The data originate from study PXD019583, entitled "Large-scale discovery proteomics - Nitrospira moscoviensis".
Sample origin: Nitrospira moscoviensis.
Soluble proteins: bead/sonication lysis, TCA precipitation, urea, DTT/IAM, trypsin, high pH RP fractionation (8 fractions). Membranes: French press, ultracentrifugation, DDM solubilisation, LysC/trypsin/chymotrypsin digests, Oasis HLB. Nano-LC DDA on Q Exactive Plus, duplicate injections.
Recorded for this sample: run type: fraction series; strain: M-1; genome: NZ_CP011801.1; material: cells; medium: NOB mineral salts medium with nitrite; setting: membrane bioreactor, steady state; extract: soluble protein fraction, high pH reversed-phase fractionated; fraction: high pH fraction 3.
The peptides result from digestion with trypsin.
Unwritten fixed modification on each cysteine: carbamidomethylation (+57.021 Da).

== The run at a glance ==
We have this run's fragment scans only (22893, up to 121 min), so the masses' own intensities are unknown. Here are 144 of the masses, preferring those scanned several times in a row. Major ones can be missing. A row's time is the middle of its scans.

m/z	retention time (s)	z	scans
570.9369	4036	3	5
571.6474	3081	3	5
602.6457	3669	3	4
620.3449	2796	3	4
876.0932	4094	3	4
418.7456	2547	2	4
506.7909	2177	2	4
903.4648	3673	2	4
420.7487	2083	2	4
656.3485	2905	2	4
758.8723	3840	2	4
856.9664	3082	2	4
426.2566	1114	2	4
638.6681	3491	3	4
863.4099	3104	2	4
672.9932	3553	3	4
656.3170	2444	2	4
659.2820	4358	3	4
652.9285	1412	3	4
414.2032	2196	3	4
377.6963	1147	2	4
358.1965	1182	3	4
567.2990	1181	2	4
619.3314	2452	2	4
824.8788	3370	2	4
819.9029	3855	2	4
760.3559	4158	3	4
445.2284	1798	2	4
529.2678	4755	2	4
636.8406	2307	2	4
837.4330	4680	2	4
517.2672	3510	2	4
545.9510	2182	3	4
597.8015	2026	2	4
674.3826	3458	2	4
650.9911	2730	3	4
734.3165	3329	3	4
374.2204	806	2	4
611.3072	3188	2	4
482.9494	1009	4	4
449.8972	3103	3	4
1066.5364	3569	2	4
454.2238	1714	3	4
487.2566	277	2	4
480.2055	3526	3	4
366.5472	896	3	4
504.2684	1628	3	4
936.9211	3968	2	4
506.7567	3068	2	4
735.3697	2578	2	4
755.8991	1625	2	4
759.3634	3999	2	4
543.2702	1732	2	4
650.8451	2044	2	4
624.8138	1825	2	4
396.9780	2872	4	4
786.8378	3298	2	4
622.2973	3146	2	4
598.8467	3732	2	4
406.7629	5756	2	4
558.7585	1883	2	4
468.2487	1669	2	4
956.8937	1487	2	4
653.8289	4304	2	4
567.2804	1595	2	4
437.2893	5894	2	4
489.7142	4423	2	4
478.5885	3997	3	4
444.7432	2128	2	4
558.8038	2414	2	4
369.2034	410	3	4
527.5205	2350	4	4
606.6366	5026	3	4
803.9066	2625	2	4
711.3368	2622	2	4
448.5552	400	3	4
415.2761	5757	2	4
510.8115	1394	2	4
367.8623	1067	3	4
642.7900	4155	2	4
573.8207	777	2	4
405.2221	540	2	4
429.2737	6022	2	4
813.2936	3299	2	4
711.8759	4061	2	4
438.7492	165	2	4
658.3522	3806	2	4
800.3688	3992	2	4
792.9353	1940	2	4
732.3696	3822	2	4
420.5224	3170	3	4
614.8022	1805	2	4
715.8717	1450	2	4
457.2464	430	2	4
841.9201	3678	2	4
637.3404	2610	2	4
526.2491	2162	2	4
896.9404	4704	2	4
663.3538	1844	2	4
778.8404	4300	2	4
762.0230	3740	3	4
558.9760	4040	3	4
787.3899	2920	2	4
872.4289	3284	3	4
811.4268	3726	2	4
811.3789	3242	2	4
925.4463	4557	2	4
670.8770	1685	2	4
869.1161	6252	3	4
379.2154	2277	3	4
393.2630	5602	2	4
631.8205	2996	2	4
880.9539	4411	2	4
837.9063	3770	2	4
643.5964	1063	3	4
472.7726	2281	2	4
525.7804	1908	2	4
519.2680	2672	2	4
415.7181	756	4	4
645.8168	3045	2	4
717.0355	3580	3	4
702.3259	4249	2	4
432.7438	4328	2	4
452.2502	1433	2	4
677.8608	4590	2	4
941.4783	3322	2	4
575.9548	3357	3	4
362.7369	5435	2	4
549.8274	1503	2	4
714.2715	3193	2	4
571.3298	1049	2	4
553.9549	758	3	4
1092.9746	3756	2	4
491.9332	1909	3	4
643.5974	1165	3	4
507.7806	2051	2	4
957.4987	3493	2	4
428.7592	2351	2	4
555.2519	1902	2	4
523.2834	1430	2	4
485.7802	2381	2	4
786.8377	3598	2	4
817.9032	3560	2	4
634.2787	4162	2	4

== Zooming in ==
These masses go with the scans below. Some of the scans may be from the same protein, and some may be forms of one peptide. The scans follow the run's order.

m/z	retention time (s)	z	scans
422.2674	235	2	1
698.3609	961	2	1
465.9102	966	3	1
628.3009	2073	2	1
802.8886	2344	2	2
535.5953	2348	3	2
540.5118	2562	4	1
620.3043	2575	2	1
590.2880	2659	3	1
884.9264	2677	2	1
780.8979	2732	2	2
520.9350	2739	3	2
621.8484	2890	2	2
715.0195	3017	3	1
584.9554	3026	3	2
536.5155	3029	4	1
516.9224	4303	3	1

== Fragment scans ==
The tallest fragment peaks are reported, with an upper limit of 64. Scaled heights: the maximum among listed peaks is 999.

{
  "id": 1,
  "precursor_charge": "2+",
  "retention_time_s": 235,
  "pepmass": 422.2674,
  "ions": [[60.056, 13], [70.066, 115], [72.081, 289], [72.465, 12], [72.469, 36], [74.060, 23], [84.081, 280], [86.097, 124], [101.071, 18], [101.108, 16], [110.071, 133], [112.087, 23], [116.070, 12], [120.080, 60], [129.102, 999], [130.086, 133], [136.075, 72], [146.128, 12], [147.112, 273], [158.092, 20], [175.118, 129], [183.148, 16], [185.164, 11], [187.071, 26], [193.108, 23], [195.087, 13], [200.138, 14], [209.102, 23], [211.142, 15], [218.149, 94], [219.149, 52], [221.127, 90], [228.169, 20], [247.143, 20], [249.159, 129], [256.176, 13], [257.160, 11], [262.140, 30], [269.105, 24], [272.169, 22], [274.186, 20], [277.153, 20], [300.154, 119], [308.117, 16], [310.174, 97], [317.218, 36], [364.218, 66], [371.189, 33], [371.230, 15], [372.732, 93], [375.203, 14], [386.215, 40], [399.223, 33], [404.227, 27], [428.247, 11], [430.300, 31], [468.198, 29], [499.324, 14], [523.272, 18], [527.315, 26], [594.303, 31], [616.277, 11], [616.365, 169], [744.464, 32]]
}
Fragment assignments:
- y1 +K, 147.112
- y2 +A, 218.149
- y3 +V, 317.218
- y4 +L, 430.300
- y6 +GE, 616.365
- y7 +K, 744.464
- y7++, 372.732
- b2 +VK, 228.169
- b5 +GEL, 527.315
- y1-H2O, 129.102
- y1-NH3, 130.086
- y2-H2O, 200.138
- y7-NH3++, 364.218
- b2-NH3, 211.142
- a5, 499.324
- internal-GEL, 300.154
- internal-GELV, 399.223
- internal-KGEL, 428.247
- Imm-V, 72.081
- Imm-K-NH3, 84.081
- Imm-L/I, 86.097
- Imm-K, 101.108
Top hit: VKGELVAK
Conf.: 0.99
Other contenders: none

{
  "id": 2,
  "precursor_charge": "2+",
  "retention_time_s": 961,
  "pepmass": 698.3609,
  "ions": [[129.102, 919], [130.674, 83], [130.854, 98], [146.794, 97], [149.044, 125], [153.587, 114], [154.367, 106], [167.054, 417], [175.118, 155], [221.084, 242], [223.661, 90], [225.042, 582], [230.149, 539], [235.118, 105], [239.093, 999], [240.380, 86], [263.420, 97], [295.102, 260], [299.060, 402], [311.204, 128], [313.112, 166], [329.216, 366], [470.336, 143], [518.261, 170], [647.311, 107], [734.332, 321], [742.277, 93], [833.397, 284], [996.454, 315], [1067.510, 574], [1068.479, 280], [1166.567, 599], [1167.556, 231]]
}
Fragment assignments:
- y1 +R, 175.118
- y5, 518.261
- y6 +E, 647.311
- y7 +S, 734.332
- y8 +V, 833.397
- y9 +Y, 996.454
- y10 +A, 1067.510
- y11 +V, 1166.567
- b2 +TK, 230.149
- b3 +V, 329.216
- b3-H2O, 311.204
Top hit: TKVAYVSEQGSAR
Conf.: 0.99
Other contenders: none

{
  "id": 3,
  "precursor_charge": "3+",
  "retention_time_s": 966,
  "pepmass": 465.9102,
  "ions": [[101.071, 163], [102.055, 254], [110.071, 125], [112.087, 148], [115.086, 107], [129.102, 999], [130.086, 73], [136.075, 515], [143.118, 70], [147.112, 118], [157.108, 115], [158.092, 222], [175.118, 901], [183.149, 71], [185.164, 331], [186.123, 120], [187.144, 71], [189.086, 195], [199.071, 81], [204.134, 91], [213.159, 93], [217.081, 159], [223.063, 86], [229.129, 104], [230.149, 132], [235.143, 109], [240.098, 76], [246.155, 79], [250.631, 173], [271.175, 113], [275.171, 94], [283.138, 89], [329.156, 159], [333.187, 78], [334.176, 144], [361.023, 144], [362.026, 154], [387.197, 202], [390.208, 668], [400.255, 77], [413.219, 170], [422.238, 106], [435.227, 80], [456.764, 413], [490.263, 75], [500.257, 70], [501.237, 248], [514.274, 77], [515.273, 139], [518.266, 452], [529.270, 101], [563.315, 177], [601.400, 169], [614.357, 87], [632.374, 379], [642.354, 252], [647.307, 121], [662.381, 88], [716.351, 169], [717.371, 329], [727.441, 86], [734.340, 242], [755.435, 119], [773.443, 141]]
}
The same neutral mass as scan 2, at another charge and at about the same time. Shared peaks include that scan's b2, y1, y5, y6 and y7.
Fragment assignments:
- y1 +R, 175.118
- y2 +A, 246.155
- y3 +S, 333.187
- y4 +G, 390.208
- y5 +Q, 518.266
- y6 +E, 647.307
- y7 +S, 734.340
- b2 +TK, 230.149
- b4 +VA, 400.255
- b5 +Y, 563.315
- b6 +V, 662.381
- y1-H2O, 157.108
- y1-NH3, 158.092
- y2-NH3, 229.129
- y5-H2O, 500.257
- y5-NH3, 501.237
- y5-H2O++, 250.631
- internal-VAY, 334.176
- Imm-Q, 101.071
- Imm-E, 102.055
- Imm-R-NH3, 112.087
- Imm-Y, 136.075
Top hit: TKVAYVSEQGSAR
Conf.: 0.99
Other contenders: none
Likely interfering peptide: RGDTVLLR/2 at m/z 465.28, with b3 329.156, b5 529.270, y5 601.400, b6 642.354, b7 755.435, y7 773.443

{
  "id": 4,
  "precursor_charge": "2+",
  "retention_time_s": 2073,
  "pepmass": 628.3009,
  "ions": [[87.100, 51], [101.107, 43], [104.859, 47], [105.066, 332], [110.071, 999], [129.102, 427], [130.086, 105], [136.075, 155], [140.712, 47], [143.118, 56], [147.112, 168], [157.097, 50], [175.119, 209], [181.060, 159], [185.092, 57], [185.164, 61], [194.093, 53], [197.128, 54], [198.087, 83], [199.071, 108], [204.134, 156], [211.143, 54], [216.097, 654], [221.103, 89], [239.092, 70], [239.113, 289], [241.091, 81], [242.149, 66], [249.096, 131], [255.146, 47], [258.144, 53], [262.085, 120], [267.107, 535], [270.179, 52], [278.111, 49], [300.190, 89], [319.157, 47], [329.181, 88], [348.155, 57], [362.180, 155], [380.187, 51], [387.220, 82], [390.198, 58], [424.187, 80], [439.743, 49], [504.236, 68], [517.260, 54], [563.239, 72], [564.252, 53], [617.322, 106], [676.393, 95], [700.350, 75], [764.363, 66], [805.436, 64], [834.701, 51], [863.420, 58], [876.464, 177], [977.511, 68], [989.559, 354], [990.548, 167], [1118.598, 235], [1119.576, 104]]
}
Fragment assignments:
- y1 +K, 147.112
- y2 +G, 204.134
- y3 +D, 319.157
- y4 +A, 390.198
- y5 +N, 504.236
- y6 +I, 617.322
- y7 +M(ox), 764.363
- b2 +SQ, 216.097
- b3 +I, 329.181
- y1-H2O, 129.102
- y1-NH3, 130.086
- y8-CH4SO, 863.420
- b2-H2O, 198.087
- b2-NH3, 199.071
- internal-IYM(ox), 424.187
- Imm-K, 101.107
- Imm-Y, 136.075
Top hit: SQIYM(ox)INADGK
Conf.: 0.99
Other contenders: none
Likely interfering peptide: HELAEIVSTTR/2 at m/z 628.33, with y1 175.119, b2 267.107, y6 676.393, y7 805.436, y9 989.559, y10 1118.598

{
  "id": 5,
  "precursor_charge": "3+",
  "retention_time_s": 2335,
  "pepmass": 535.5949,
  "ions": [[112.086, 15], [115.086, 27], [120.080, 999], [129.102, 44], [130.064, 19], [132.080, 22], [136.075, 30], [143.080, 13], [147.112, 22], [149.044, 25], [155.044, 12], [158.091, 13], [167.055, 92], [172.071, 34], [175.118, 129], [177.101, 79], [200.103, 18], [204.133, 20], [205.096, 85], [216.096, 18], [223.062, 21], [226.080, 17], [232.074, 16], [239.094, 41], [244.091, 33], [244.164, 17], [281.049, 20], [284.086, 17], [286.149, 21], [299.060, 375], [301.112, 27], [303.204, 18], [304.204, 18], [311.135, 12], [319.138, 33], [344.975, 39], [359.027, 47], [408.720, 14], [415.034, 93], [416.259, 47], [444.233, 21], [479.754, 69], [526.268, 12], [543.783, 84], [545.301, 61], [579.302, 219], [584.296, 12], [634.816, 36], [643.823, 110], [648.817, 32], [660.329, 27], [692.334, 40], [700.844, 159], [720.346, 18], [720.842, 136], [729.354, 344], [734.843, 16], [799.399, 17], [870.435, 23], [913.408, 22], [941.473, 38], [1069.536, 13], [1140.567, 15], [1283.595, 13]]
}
Fragment assignments:
- y1 +R, 175.118
- y3 +LQ, 416.259
- y4 +E, 545.301
- y5 +D, 660.329
- y6++ +R, 408.720
- y7++ +A, 444.233
- y8++ +A, 479.754
- y9++ +Q, 543.783
- y10++ +A, 579.302
- y11++ +E, 643.823
- y12++ +N, 700.844
- y13++ +G, 729.354
- b2 +FG, 205.096
- b3 +N, 319.138
- y1-NH3, 158.091
- y2-NH3, 286.149
- y6-NH3, 799.399
- y7-NH3, 870.435
- y8-NH3, 941.473
- y9-NH3, 1069.536
- y10-NH3, 1140.567
- y11-H2O++, 634.816
- y12-NH3++, 692.334
- y13-H2O++, 720.346
- y13-NH3++, 720.842
- a2, 177.101
- internal-AA-CO, 115.086
- internal-AA, 143.080
- internal-GN, 172.071
- internal-AQ, 200.103
- internal-NE-CO, 216.096
- internal-NE-H2O, 226.080
- internal-NE, 244.091
- internal-GNE, 301.112
- Imm-R-NH3, 112.086
- Imm-F, 120.080
Top hit: FGNEAQAARDELQR
Conf.: 0.99
Other contenders: none

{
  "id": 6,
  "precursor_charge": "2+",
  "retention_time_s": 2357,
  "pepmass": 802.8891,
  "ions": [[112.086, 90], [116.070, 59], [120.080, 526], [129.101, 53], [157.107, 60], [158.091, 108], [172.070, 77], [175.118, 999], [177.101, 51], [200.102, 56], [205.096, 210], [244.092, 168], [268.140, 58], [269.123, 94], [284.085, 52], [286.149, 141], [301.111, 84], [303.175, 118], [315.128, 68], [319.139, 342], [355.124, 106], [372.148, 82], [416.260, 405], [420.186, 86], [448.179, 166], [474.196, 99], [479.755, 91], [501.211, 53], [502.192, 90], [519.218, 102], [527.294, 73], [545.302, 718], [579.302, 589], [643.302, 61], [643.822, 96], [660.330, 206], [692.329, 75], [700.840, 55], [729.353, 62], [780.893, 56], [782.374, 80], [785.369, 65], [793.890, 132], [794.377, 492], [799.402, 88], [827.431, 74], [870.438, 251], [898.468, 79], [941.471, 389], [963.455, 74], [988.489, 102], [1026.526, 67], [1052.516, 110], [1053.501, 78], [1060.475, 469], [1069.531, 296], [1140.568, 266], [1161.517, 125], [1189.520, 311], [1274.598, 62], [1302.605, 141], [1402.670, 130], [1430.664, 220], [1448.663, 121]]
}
Same neutral mass as scan 5, in a different charge state and at about the same time. Recurring here: scan 5's y3, y4, y5, y8++, y10++, y11++, y12++ and y13++.
Fragment assignments:
- y1 +R, 175.118
- y2 +Q, 303.175
- y3 +L, 416.260
- y4 +E, 545.302
- y5 +D, 660.330
- y8++ +AAR, 479.755
- y10++ +AQ, 579.302
- y11++ +E, 643.822
- y12++ +N, 700.840
- y13++ +G, 729.353
- b2 +FG, 205.096
- b3 +N, 319.139
- b4 +E, 448.179
- b5 +A, 519.218
- b10, 1060.475
- b11 +E, 1189.520
- b12 +L, 1302.605
- b13 +Q, 1430.664
- y1-H2O, 157.107
- y1-NH3, 158.091
- y2-NH3, 286.149
- y4-H2O, 527.294
- y5-NH3, 643.302
- y6-NH3, 799.402
- y7-NH3, 870.438
- y8-NH3, 941.471
- y9-NH3, 1069.531
- y10-NH3, 1140.568
- y12-NH3++, 692.329
- b5-H2O, 501.211
- b5-NH3, 502.192
- a2, 177.101
- a4, 420.186
- a11, 1161.517
- a13, 1402.670
- parent-H2O++, 793.890
- parent-NH3++, 794.377
- internal-GN, 172.070
- internal-AQ, 200.102
- internal-NE, 244.092
- internal-GNE, 301.111
- internal-NEA, 315.128
- internal-GNEA, 372.148
- Imm-R-NH3, 112.086
- Imm-F, 120.080
Top hit: FGNEAQAARDELQR
Conf.: 0.99
Other contenders: none

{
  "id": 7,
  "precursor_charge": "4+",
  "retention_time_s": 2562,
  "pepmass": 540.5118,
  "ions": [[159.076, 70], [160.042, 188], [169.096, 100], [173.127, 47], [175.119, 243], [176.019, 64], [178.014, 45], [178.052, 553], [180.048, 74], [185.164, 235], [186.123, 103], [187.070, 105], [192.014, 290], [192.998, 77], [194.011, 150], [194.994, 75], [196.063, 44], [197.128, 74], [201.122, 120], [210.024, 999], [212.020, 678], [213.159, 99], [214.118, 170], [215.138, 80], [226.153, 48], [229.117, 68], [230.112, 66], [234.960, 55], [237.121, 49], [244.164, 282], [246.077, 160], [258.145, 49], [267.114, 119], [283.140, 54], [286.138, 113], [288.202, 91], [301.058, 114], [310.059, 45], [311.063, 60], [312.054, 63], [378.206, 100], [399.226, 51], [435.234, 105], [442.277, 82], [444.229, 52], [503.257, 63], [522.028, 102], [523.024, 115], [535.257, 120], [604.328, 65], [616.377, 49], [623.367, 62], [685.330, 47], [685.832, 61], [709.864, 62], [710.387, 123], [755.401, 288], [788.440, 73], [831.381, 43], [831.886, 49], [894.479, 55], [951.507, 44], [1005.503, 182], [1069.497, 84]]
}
Fragment assignments:
- y1 +R, 175.119
- y2 +L, 288.202
- y5 +PTH, 623.367
- y6 +S, 710.387
- y9 +PM(ox)D, 1069.497
- y9++, 535.257
- y12++ +DGK, 685.330
- y14++ +EY, 831.381
- b2 +AD, 187.070
- b3 +V, 286.138
- b4 +I, 399.226
- y9-CH4SO, 1005.503
- y9-CH4SO++, 503.257
- a2, 159.076
- a3, 258.145
- y12++ iso1, 685.832
- y14++ iso1, 831.886
Top hit: ADVIVEYDGKPM(ox)DSPTHLR
Conf.: 0.90
Other contenders: none

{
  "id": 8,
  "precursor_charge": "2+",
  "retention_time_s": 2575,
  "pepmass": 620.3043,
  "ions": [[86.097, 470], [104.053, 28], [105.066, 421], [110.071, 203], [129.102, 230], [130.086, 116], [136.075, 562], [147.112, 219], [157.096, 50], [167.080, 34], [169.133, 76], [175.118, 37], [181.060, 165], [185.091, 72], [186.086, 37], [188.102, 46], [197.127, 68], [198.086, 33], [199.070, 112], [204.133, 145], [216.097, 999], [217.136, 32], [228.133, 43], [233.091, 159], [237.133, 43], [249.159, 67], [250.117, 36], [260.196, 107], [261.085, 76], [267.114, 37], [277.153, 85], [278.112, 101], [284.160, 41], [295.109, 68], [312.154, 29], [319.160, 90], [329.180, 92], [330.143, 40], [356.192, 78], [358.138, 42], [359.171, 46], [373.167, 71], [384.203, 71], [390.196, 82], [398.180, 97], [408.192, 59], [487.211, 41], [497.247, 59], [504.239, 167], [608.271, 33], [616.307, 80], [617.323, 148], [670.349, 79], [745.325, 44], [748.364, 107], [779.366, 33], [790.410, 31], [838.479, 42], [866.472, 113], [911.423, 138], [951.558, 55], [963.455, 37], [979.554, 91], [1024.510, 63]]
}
Relative to scan 4, the neutral mass is about 15.99 Da lighter. Recurring here: scan 4's b2, b3, y1, y2, y3, y4, y5 and y6. Shifted by that mass: scan 4's y7 to 748.364.
Fragment assignments:
- y1 +K, 147.112
- y2 +G, 204.133
- y3 +D, 319.160
- y4 +A, 390.196
- y5 +N, 504.239
- y6 +I, 617.323
- y7 +M, 748.364
- y8 +Y, 911.423
- y9 +I, 1024.510
- b2 +SQ, 216.097
- b3 +I, 329.180
- y1-H2O, 129.102
- y1-NH3, 130.086
- y4-NH3, 373.167
- y5-NH3, 487.211
- b2-H2O, 198.086
- b2-NH3, 199.070
- b3-NH3, 312.154
- a2, 188.102
- internal-NA, 186.086
- internal-IN, 228.133
- internal-IY-CO, 249.159
- internal-YM-CO, 267.114
- internal-IY, 277.153
- internal-YM, 295.109
- internal-MIN, 359.171
- internal-IYM, 408.192
- Imm-L/I, 86.097
- Imm-M, 104.053
- Imm-Y, 136.075
Top hit: SQIYMINADGK
Conf.: 0.99
Other contenders: none

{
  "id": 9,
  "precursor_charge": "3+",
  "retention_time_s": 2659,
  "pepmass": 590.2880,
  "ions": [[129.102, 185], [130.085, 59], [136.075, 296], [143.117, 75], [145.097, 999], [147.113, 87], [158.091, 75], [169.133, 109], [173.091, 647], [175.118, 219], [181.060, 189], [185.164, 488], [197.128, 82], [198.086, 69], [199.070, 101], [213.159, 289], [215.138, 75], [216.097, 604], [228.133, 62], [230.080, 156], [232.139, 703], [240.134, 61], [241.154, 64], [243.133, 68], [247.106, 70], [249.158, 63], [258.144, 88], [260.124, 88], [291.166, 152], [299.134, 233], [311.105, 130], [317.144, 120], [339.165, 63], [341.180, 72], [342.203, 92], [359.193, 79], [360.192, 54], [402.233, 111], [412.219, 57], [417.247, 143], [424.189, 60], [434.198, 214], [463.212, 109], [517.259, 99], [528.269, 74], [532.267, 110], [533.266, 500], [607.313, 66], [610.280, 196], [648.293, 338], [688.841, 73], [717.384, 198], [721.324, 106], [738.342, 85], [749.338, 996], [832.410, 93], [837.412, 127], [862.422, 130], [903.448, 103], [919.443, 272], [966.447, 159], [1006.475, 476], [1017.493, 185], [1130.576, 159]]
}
Relative to scan 4, the neutral mass is about 513.25 Da heavier. Shared peaks include that scan's b2. Moved by the same mass: scan 4's y2 to 717.384 (y6 here), y3 to 832.410 (y7 here), y4 to 903.448 (y8 here), y5 to 1017.493 (y9 here), y6 to 1130.576 (y10 here).
Fragment assignments:
- y1 +R, 175.118
- y3 +LE, 417.247
- y4 +D, 532.267
- y6 +GK, 717.384
- y6++, 359.193
- y7 +D, 832.410
- y8 +A, 903.448
- y9 +N, 1017.493
- y10 +I, 1130.576
- b2 +SQ, 216.097
- y1-NH3, 158.091
- b2-H2O, 198.086
- b2-NH3, 199.070
- internal-IYM(ox), 424.189
- Imm-Y, 136.075
Top hit: SQIYM(ox)INADGKDLER
Conf.: 0.99
Other contenders: none

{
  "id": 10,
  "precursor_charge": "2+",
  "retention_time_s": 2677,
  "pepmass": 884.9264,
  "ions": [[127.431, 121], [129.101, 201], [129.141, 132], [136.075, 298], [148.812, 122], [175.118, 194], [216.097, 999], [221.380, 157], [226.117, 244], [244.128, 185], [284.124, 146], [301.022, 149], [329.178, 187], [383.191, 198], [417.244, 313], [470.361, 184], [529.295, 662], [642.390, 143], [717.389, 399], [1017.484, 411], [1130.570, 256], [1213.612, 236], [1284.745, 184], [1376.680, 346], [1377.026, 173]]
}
The same neutral mass as scan 9, at another charge and at about the same time. Recurring here: that scan's b2, y1, y3, y6, y9 and y10.
Fragment assignments:
- y1 +R, 175.118
- y3 +LE, 417.244
- y6 +GKD, 717.389
- y9 +NAD, 1017.484
- y10 +I, 1130.570
- b2 +SQ, 216.097
- b3 +I, 329.178
- y11-CH4SO, 1213.612
- internal-KD, 244.128
- Imm-Y, 136.075
Top hit: SQIYM(ox)INADGKDLER
Conf.: 0.99
Other contenders: none

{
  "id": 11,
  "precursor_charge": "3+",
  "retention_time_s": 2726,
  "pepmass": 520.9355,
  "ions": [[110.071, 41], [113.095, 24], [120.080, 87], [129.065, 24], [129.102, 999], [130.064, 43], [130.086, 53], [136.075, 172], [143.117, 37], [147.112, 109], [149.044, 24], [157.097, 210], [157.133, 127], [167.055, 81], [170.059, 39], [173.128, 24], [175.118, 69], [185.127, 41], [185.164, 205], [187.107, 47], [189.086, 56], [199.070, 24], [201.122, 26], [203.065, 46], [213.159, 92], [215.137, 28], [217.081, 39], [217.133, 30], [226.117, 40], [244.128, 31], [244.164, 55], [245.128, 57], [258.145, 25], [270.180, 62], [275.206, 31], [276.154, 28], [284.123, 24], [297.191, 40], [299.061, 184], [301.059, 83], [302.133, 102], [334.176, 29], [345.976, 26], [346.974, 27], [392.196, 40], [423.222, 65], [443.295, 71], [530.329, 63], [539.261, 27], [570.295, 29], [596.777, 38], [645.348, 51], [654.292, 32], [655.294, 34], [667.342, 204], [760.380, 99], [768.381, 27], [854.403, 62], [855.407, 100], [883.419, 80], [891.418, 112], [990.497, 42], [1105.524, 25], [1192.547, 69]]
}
Fragment assignments:
- y1 +K, 147.112
- y2 +K, 275.206
- y4 +PA, 443.295
- y5 +S, 530.329
- y6 +D, 645.348
- y7 +D, 760.380
- y8 +M, 891.418
- y9 +V, 990.497
- y10 +D, 1105.524
- y11 +S, 1192.547
- y11++, 596.777
- b2 +GV, 157.097
- b3 +L, 270.180
- y1-NH3, 130.086
- a2, 129.102
- internal-VL-CO, 185.164
- internal-VS, 187.107
- internal-SD, 203.065
- internal-VL, 213.159
- internal-VSD-H2O, 284.123
- internal-PAK, 297.191
- internal-VSD, 302.133
Top hit: GVLVSDVMDDSPAKK
Conf.: 0.99
Other contenders: none

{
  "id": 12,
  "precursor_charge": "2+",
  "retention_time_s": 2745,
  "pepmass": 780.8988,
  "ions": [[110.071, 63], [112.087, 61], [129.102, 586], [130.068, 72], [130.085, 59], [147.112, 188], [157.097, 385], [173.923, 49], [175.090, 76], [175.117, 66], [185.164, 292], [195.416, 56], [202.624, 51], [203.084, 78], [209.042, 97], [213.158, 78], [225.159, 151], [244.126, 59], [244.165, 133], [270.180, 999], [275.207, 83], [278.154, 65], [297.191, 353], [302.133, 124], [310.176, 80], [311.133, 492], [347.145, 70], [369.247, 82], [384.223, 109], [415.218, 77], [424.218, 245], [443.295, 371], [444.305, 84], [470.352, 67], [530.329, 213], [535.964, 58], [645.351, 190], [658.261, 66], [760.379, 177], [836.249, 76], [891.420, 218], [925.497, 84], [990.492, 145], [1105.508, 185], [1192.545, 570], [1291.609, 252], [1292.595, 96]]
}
The same neutral mass as scan 11, at another charge and at about the same time. Recurring here: that scan's y4, y5, y6, y7, y8, y9, y10 and y11.
Fragment assignments:
- y1 +K, 147.112
- y2 +K, 275.207
- y4 +PA, 443.295
- y5 +S, 530.329
- y6 +D, 645.351
- y7 +D, 760.379
- y8 +M, 891.420
- y9 +V, 990.492
- y10 +D, 1105.508
- y11 +S, 1192.545
- y12 +V, 1291.609
- b2 +GV, 157.097
- b3 +L, 270.180
- b4 +V, 369.247
- y1-NH3, 130.085
- a2, 129.102
- internal-VL-CO, 185.164
- internal-VL, 213.158
- internal-PAK, 297.191
- internal-VSD, 302.133
- internal-SPAK, 384.223
- internal-LVSD, 415.218
Top hit: GVLVSDVMDDSPAKK
Conf.: 0.99
Other contenders: none

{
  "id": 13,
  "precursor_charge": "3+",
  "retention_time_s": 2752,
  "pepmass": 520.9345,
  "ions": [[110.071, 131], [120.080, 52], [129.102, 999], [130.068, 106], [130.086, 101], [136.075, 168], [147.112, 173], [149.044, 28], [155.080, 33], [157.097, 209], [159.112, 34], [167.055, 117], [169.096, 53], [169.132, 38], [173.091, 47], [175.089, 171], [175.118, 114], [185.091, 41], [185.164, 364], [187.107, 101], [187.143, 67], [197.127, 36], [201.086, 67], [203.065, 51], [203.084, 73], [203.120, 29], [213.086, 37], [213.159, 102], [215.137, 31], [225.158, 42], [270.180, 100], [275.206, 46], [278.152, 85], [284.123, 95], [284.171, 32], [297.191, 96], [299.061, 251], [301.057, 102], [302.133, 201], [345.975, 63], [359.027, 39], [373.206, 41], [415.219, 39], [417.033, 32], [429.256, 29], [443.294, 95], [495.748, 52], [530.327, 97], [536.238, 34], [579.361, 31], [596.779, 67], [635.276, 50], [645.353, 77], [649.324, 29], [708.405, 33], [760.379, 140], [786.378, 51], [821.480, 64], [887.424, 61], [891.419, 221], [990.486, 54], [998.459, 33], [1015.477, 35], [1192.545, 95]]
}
Same neutral mass as scan 12, at another charge and at about the same time. Recurring here: scan 12's y2, y4, y5, y6, y7, y8, y9 and y11.
Fragment assignments:
- y1 +K, 147.112
- y2 +K, 275.206
- y4 +PA, 443.294
- y5 +S, 530.327
- y6 +D, 645.353
- y7 +D, 760.379
- y8 +M, 891.419
- y9 +V, 990.486
- y9++, 495.748
- y11 +SD, 1192.545
- y11++, 596.779
- b2 +GV, 157.097
- b3 +L, 270.180
- y1-NH3, 130.086
- a2, 129.102
- internal-VS-CO, 159.112
- internal-PA, 169.096
- internal-SP, 185.091
- internal-VL-CO, 185.164
- internal-VS, 187.107
- internal-SD, 203.065
- internal-VL, 213.159
- internal-VSD-H2O, 284.123
- internal-PAK, 297.191
- internal-VSD, 302.133
- internal-LVSD, 415.219
Top hit: GVLVSDVMDDSPAKK
Conf.: 0.99
Other contenders: none
Likely interfering peptide: MAETIQTHIEEMK/3 at m/z 520.92, with b2 203.084, y2 278.152, y4 536.238, y5 649.324, y6 786.378, y7 887.424, y8 1015.477

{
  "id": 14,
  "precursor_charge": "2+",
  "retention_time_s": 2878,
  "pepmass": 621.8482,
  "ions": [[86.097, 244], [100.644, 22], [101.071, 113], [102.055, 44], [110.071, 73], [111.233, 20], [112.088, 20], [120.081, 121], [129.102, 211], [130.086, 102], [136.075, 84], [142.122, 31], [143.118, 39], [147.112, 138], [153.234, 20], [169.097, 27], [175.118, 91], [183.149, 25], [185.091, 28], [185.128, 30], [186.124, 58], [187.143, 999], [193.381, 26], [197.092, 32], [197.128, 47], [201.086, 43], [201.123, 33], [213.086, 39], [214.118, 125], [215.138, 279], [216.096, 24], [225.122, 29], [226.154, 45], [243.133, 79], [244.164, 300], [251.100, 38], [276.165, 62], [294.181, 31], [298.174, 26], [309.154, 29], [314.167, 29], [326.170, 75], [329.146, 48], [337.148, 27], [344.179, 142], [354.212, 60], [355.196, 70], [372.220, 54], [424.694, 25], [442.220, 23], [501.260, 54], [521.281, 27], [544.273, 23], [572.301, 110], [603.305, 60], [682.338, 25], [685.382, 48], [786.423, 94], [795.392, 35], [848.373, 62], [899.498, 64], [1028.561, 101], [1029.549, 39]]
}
Fragment assignments:
- y1 +K, 147.112
- y2 +P, 244.164
- y3 +Q, 372.220
- y4 +E, 501.260
- y5 +A, 572.301
- y6 +I, 685.382
- y7 +T, 786.423
- y8 +L, 899.498
- y9 +E, 1028.561
- b2 +TI, 215.138
- b3 +E, 344.179
- y1-H2O, 129.102
- y1-NH3, 130.086
- y2-H2O, 226.154
- y3-H2O, 354.212
- y3-NH3, 355.196
- b2-H2O, 197.128
- b3-H2O, 326.170
- a2, 187.143
- internal-IA, 185.128
- internal-AE, 201.086
- internal-IE-H2O, 225.122
- internal-IE, 243.133
- internal-IAE, 314.167
- internal-AEQ, 329.146
- Imm-L/I, 86.097
- Imm-Q, 101.071
- Imm-E, 102.055
Top hit: TIELTIAEQPK
Conf.: 0.99
Other contenders: none

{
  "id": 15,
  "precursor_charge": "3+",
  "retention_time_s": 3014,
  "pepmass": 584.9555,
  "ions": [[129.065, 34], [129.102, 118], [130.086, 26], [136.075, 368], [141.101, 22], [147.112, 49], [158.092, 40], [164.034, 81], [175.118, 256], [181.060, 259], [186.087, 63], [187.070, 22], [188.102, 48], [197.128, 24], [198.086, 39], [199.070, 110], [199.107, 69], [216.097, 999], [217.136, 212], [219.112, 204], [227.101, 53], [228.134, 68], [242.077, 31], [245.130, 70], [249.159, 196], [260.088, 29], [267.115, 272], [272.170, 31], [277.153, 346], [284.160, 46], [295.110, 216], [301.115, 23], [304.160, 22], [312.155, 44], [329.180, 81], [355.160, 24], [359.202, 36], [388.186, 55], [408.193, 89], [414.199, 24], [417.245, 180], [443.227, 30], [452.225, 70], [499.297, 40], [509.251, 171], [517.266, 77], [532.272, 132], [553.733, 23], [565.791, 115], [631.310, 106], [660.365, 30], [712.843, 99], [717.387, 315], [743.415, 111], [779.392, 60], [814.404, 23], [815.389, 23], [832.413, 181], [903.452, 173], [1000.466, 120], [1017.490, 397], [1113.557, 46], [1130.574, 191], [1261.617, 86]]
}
Relative to scan 10, this peptide measures about 15.99 Da lighter. Shared peaks include scan 10's b2, b3, y1, y3, y6, y9 and y10.
Fragment assignments:
- y1 +R, 175.118
- y2 +E, 304.160
- y3 +L, 417.245
- y4 +D, 532.272
- y5 +K, 660.365
- y6 +G, 717.387
- y7 +D, 832.413
- y8 +A, 903.452
- y8++, 452.225
- y9 +N, 1017.490
- y9++, 509.251
- y10 +I, 1130.574
- y10++, 565.791
- y11 +M, 1261.617
- y11++, 631.310
- y12++ +Y, 712.843
- b2 +SQ, 216.097
- b3 +I, 329.180
- y1-NH3, 158.092
- y7-H2O, 814.404
- y7-NH3, 815.389
- y7-NH3++, 408.193
- y8-H2O++, 443.227
- y9-NH3, 1000.466
- y10-NH3, 1113.557
- b2-H2O, 198.086
- b2-NH3, 199.070
- b3-NH3, 312.155
- a2, 188.102
- internal-NA, 186.087
- internal-AD, 187.070
- internal-MI-CO, 217.136
- internal-IN, 228.134
- internal-MI, 245.130
- internal-IY-CO, 249.159
- internal-YM-CO, 267.115
- internal-IY, 277.153
- internal-YM, 295.110
- internal-NAD, 301.115
- internal-INAD, 414.199
- Imm-Y, 136.075
Top hit: SQIYMINADGKDLER
Conf.: 0.99
Other contenders: none

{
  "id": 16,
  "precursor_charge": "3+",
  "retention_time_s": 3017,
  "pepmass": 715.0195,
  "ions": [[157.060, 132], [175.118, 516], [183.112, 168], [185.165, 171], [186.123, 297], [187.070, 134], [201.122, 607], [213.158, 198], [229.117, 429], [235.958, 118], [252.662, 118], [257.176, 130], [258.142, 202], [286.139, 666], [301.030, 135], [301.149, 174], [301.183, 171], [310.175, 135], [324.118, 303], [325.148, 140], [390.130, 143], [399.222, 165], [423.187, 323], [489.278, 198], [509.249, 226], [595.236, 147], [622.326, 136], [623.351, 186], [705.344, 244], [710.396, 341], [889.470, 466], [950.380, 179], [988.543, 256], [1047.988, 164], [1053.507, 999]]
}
Relative to scan 7, the neutral mass is about 15.98 Da lighter. Recurring here: that scan's b2, b3, b4, y1 and y6. Moved by the same mass: that scan's y9 to 1053.507.
Fragment assignments:
- y1 +R, 175.118
- y6, 710.396
- y9 +PMD, 1053.507
- b2 +AD, 187.070
- b3 +V, 286.139
- b4 +I, 399.222
- a3, 258.142
- internal-DGK, 301.149
Top hit: ADVIVEYDGKPMDSPTHLR
Conf.: 0.90
Other contenders: none

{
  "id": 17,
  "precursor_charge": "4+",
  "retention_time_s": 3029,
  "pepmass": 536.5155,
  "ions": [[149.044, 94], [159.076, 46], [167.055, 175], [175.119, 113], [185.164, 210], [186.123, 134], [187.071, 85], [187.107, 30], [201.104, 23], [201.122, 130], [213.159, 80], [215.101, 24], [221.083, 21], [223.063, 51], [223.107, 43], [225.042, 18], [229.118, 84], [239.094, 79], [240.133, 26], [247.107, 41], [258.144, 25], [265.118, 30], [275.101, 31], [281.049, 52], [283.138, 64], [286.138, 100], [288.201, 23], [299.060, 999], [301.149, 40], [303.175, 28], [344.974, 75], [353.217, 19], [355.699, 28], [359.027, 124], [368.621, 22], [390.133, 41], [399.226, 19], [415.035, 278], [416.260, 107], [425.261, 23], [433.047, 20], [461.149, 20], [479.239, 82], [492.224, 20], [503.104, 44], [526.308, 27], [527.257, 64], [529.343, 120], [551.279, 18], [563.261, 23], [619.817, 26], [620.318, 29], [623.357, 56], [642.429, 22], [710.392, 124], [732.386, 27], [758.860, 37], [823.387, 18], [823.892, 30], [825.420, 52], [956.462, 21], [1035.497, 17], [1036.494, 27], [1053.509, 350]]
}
The same neutral mass as scan 16, at another charge and at about the same time. Shared peaks include that scan's b2, b3, b4, y1, y6 and y9.
Fragment assignments:
- y1 +R, 175.119
- y2 +L, 288.201
- y3 +H, 425.261
- y4 +T, 526.308
- y5 +P, 623.357
- y6 +S, 710.392
- y6++, 355.699
- y7 +D, 825.420
- y8 +M, 956.462
- y9 +P, 1053.509
- y9++, 527.257
- y11++ +GK, 619.817
- y13++ +YD, 758.860
- y14++ +E, 823.387
- y18++, 1036.494
- b2 +AD, 187.071
- b3 +V, 286.138
- b4 +I, 399.226
- y5-H2O++, 303.175
- y9-H2O, 1035.497
- a2, 159.076
- a3, 258.144
- internal-DGK, 301.149
- y11++ iso1, 620.318
- y14++ iso1, 823.892
Top hit: ADVIVEYDGKPMDSPTHLR
Conf.: 0.99
Other contenders: none

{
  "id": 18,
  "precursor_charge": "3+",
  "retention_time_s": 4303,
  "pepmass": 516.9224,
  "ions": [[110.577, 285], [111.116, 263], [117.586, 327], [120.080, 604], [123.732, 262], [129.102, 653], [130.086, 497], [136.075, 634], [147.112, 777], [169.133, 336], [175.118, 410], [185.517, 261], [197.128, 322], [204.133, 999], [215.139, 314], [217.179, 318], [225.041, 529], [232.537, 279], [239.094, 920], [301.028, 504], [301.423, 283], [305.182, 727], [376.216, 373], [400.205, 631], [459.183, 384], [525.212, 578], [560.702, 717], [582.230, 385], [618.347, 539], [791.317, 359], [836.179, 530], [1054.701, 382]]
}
Fragment assignments:
- y1 +K, 147.112
- y2 +G, 204.133
- y3 +T, 305.182
- y4 +A, 376.216
- y6 +EL, 618.347
- b4, 459.183
- y1-H2O, 129.102
- y1-NH3, 130.086
Top hit: NTQDIDMIELATGK
Conf.: 0.90
Other contenders: none

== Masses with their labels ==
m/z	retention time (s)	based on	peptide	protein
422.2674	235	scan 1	VKGELVAK	Uncharacterized protein (A0A0K2G8V4)
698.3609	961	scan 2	TKVAYVSEQGSAR	tolB
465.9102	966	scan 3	TKVAYVSEQGSAR	tolB
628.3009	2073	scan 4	SQIYM(ox)INADGK	tolB
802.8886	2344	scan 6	FGNEAQAARDELQR	Uncharacterized protein (A0A0K2G8V4)
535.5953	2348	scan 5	FGNEAQAARDELQR	Uncharacterized protein (A0A0K2G8V4)
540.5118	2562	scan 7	ADVIVEYDGKPM(ox)DSPTHLR	Putative periplasmic serine endoprotease DegP-like (A0A0K2GG75)
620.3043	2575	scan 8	SQIYMINADGK	tolB
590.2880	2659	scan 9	SQIYM(ox)INADGKDLER	tolB
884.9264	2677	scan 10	SQIYM(ox)INADGKDLER	tolB
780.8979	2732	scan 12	GVLVSDVMDDSPAKK	Putative periplasmic serine endoprotease DegP-like (A0A0K2GG75)
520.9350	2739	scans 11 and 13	GVLVSDVMDDSPAKK	Putative periplasmic serine endoprotease DegP-like (A0A0K2GG75)
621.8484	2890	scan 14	TIELTIAEQPK	Putative periplasmic serine endoprotease DegP-like (A0A0K2GG75)
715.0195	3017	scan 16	ADVIVEYDGKPMDSPTHLR	Putative periplasmic serine endoprotease DegP-like (A0A0K2GG75)
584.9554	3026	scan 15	SQIYMINADGKDLER	tolB
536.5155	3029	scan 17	ADVIVEYDGKPMDSPTHLR	Putative periplasmic serine endoprotease DegP-like (A0A0K2GG75)
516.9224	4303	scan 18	NTQDIDMIELATGK	tolB

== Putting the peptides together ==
- Scans 1, 5 and 6: 2 peptides of Uncharacterized protein (NITMOv2_0954, A0A0K2G8V4). These scans cover residues 63-76 and 203-210 of its 229 residues.
- Scans 2, 3, 4, 8, 9, 10, 15 and 18: 4 peptides of Protein TolB (tolB, A0A0K2GGW8). These scans cover residues 177-189, 232-245 and 411-425 of its 442 residues.
- Scans 7, 11, 12, 13, 14, 16 and 17: 3 peptides of Putative periplasmic serine endoprotease DegP-like (NITMOv2_3472, A0A0K2GG75). These scans cover residues 330-344, 350-368 and 392-402 of its 513 residues.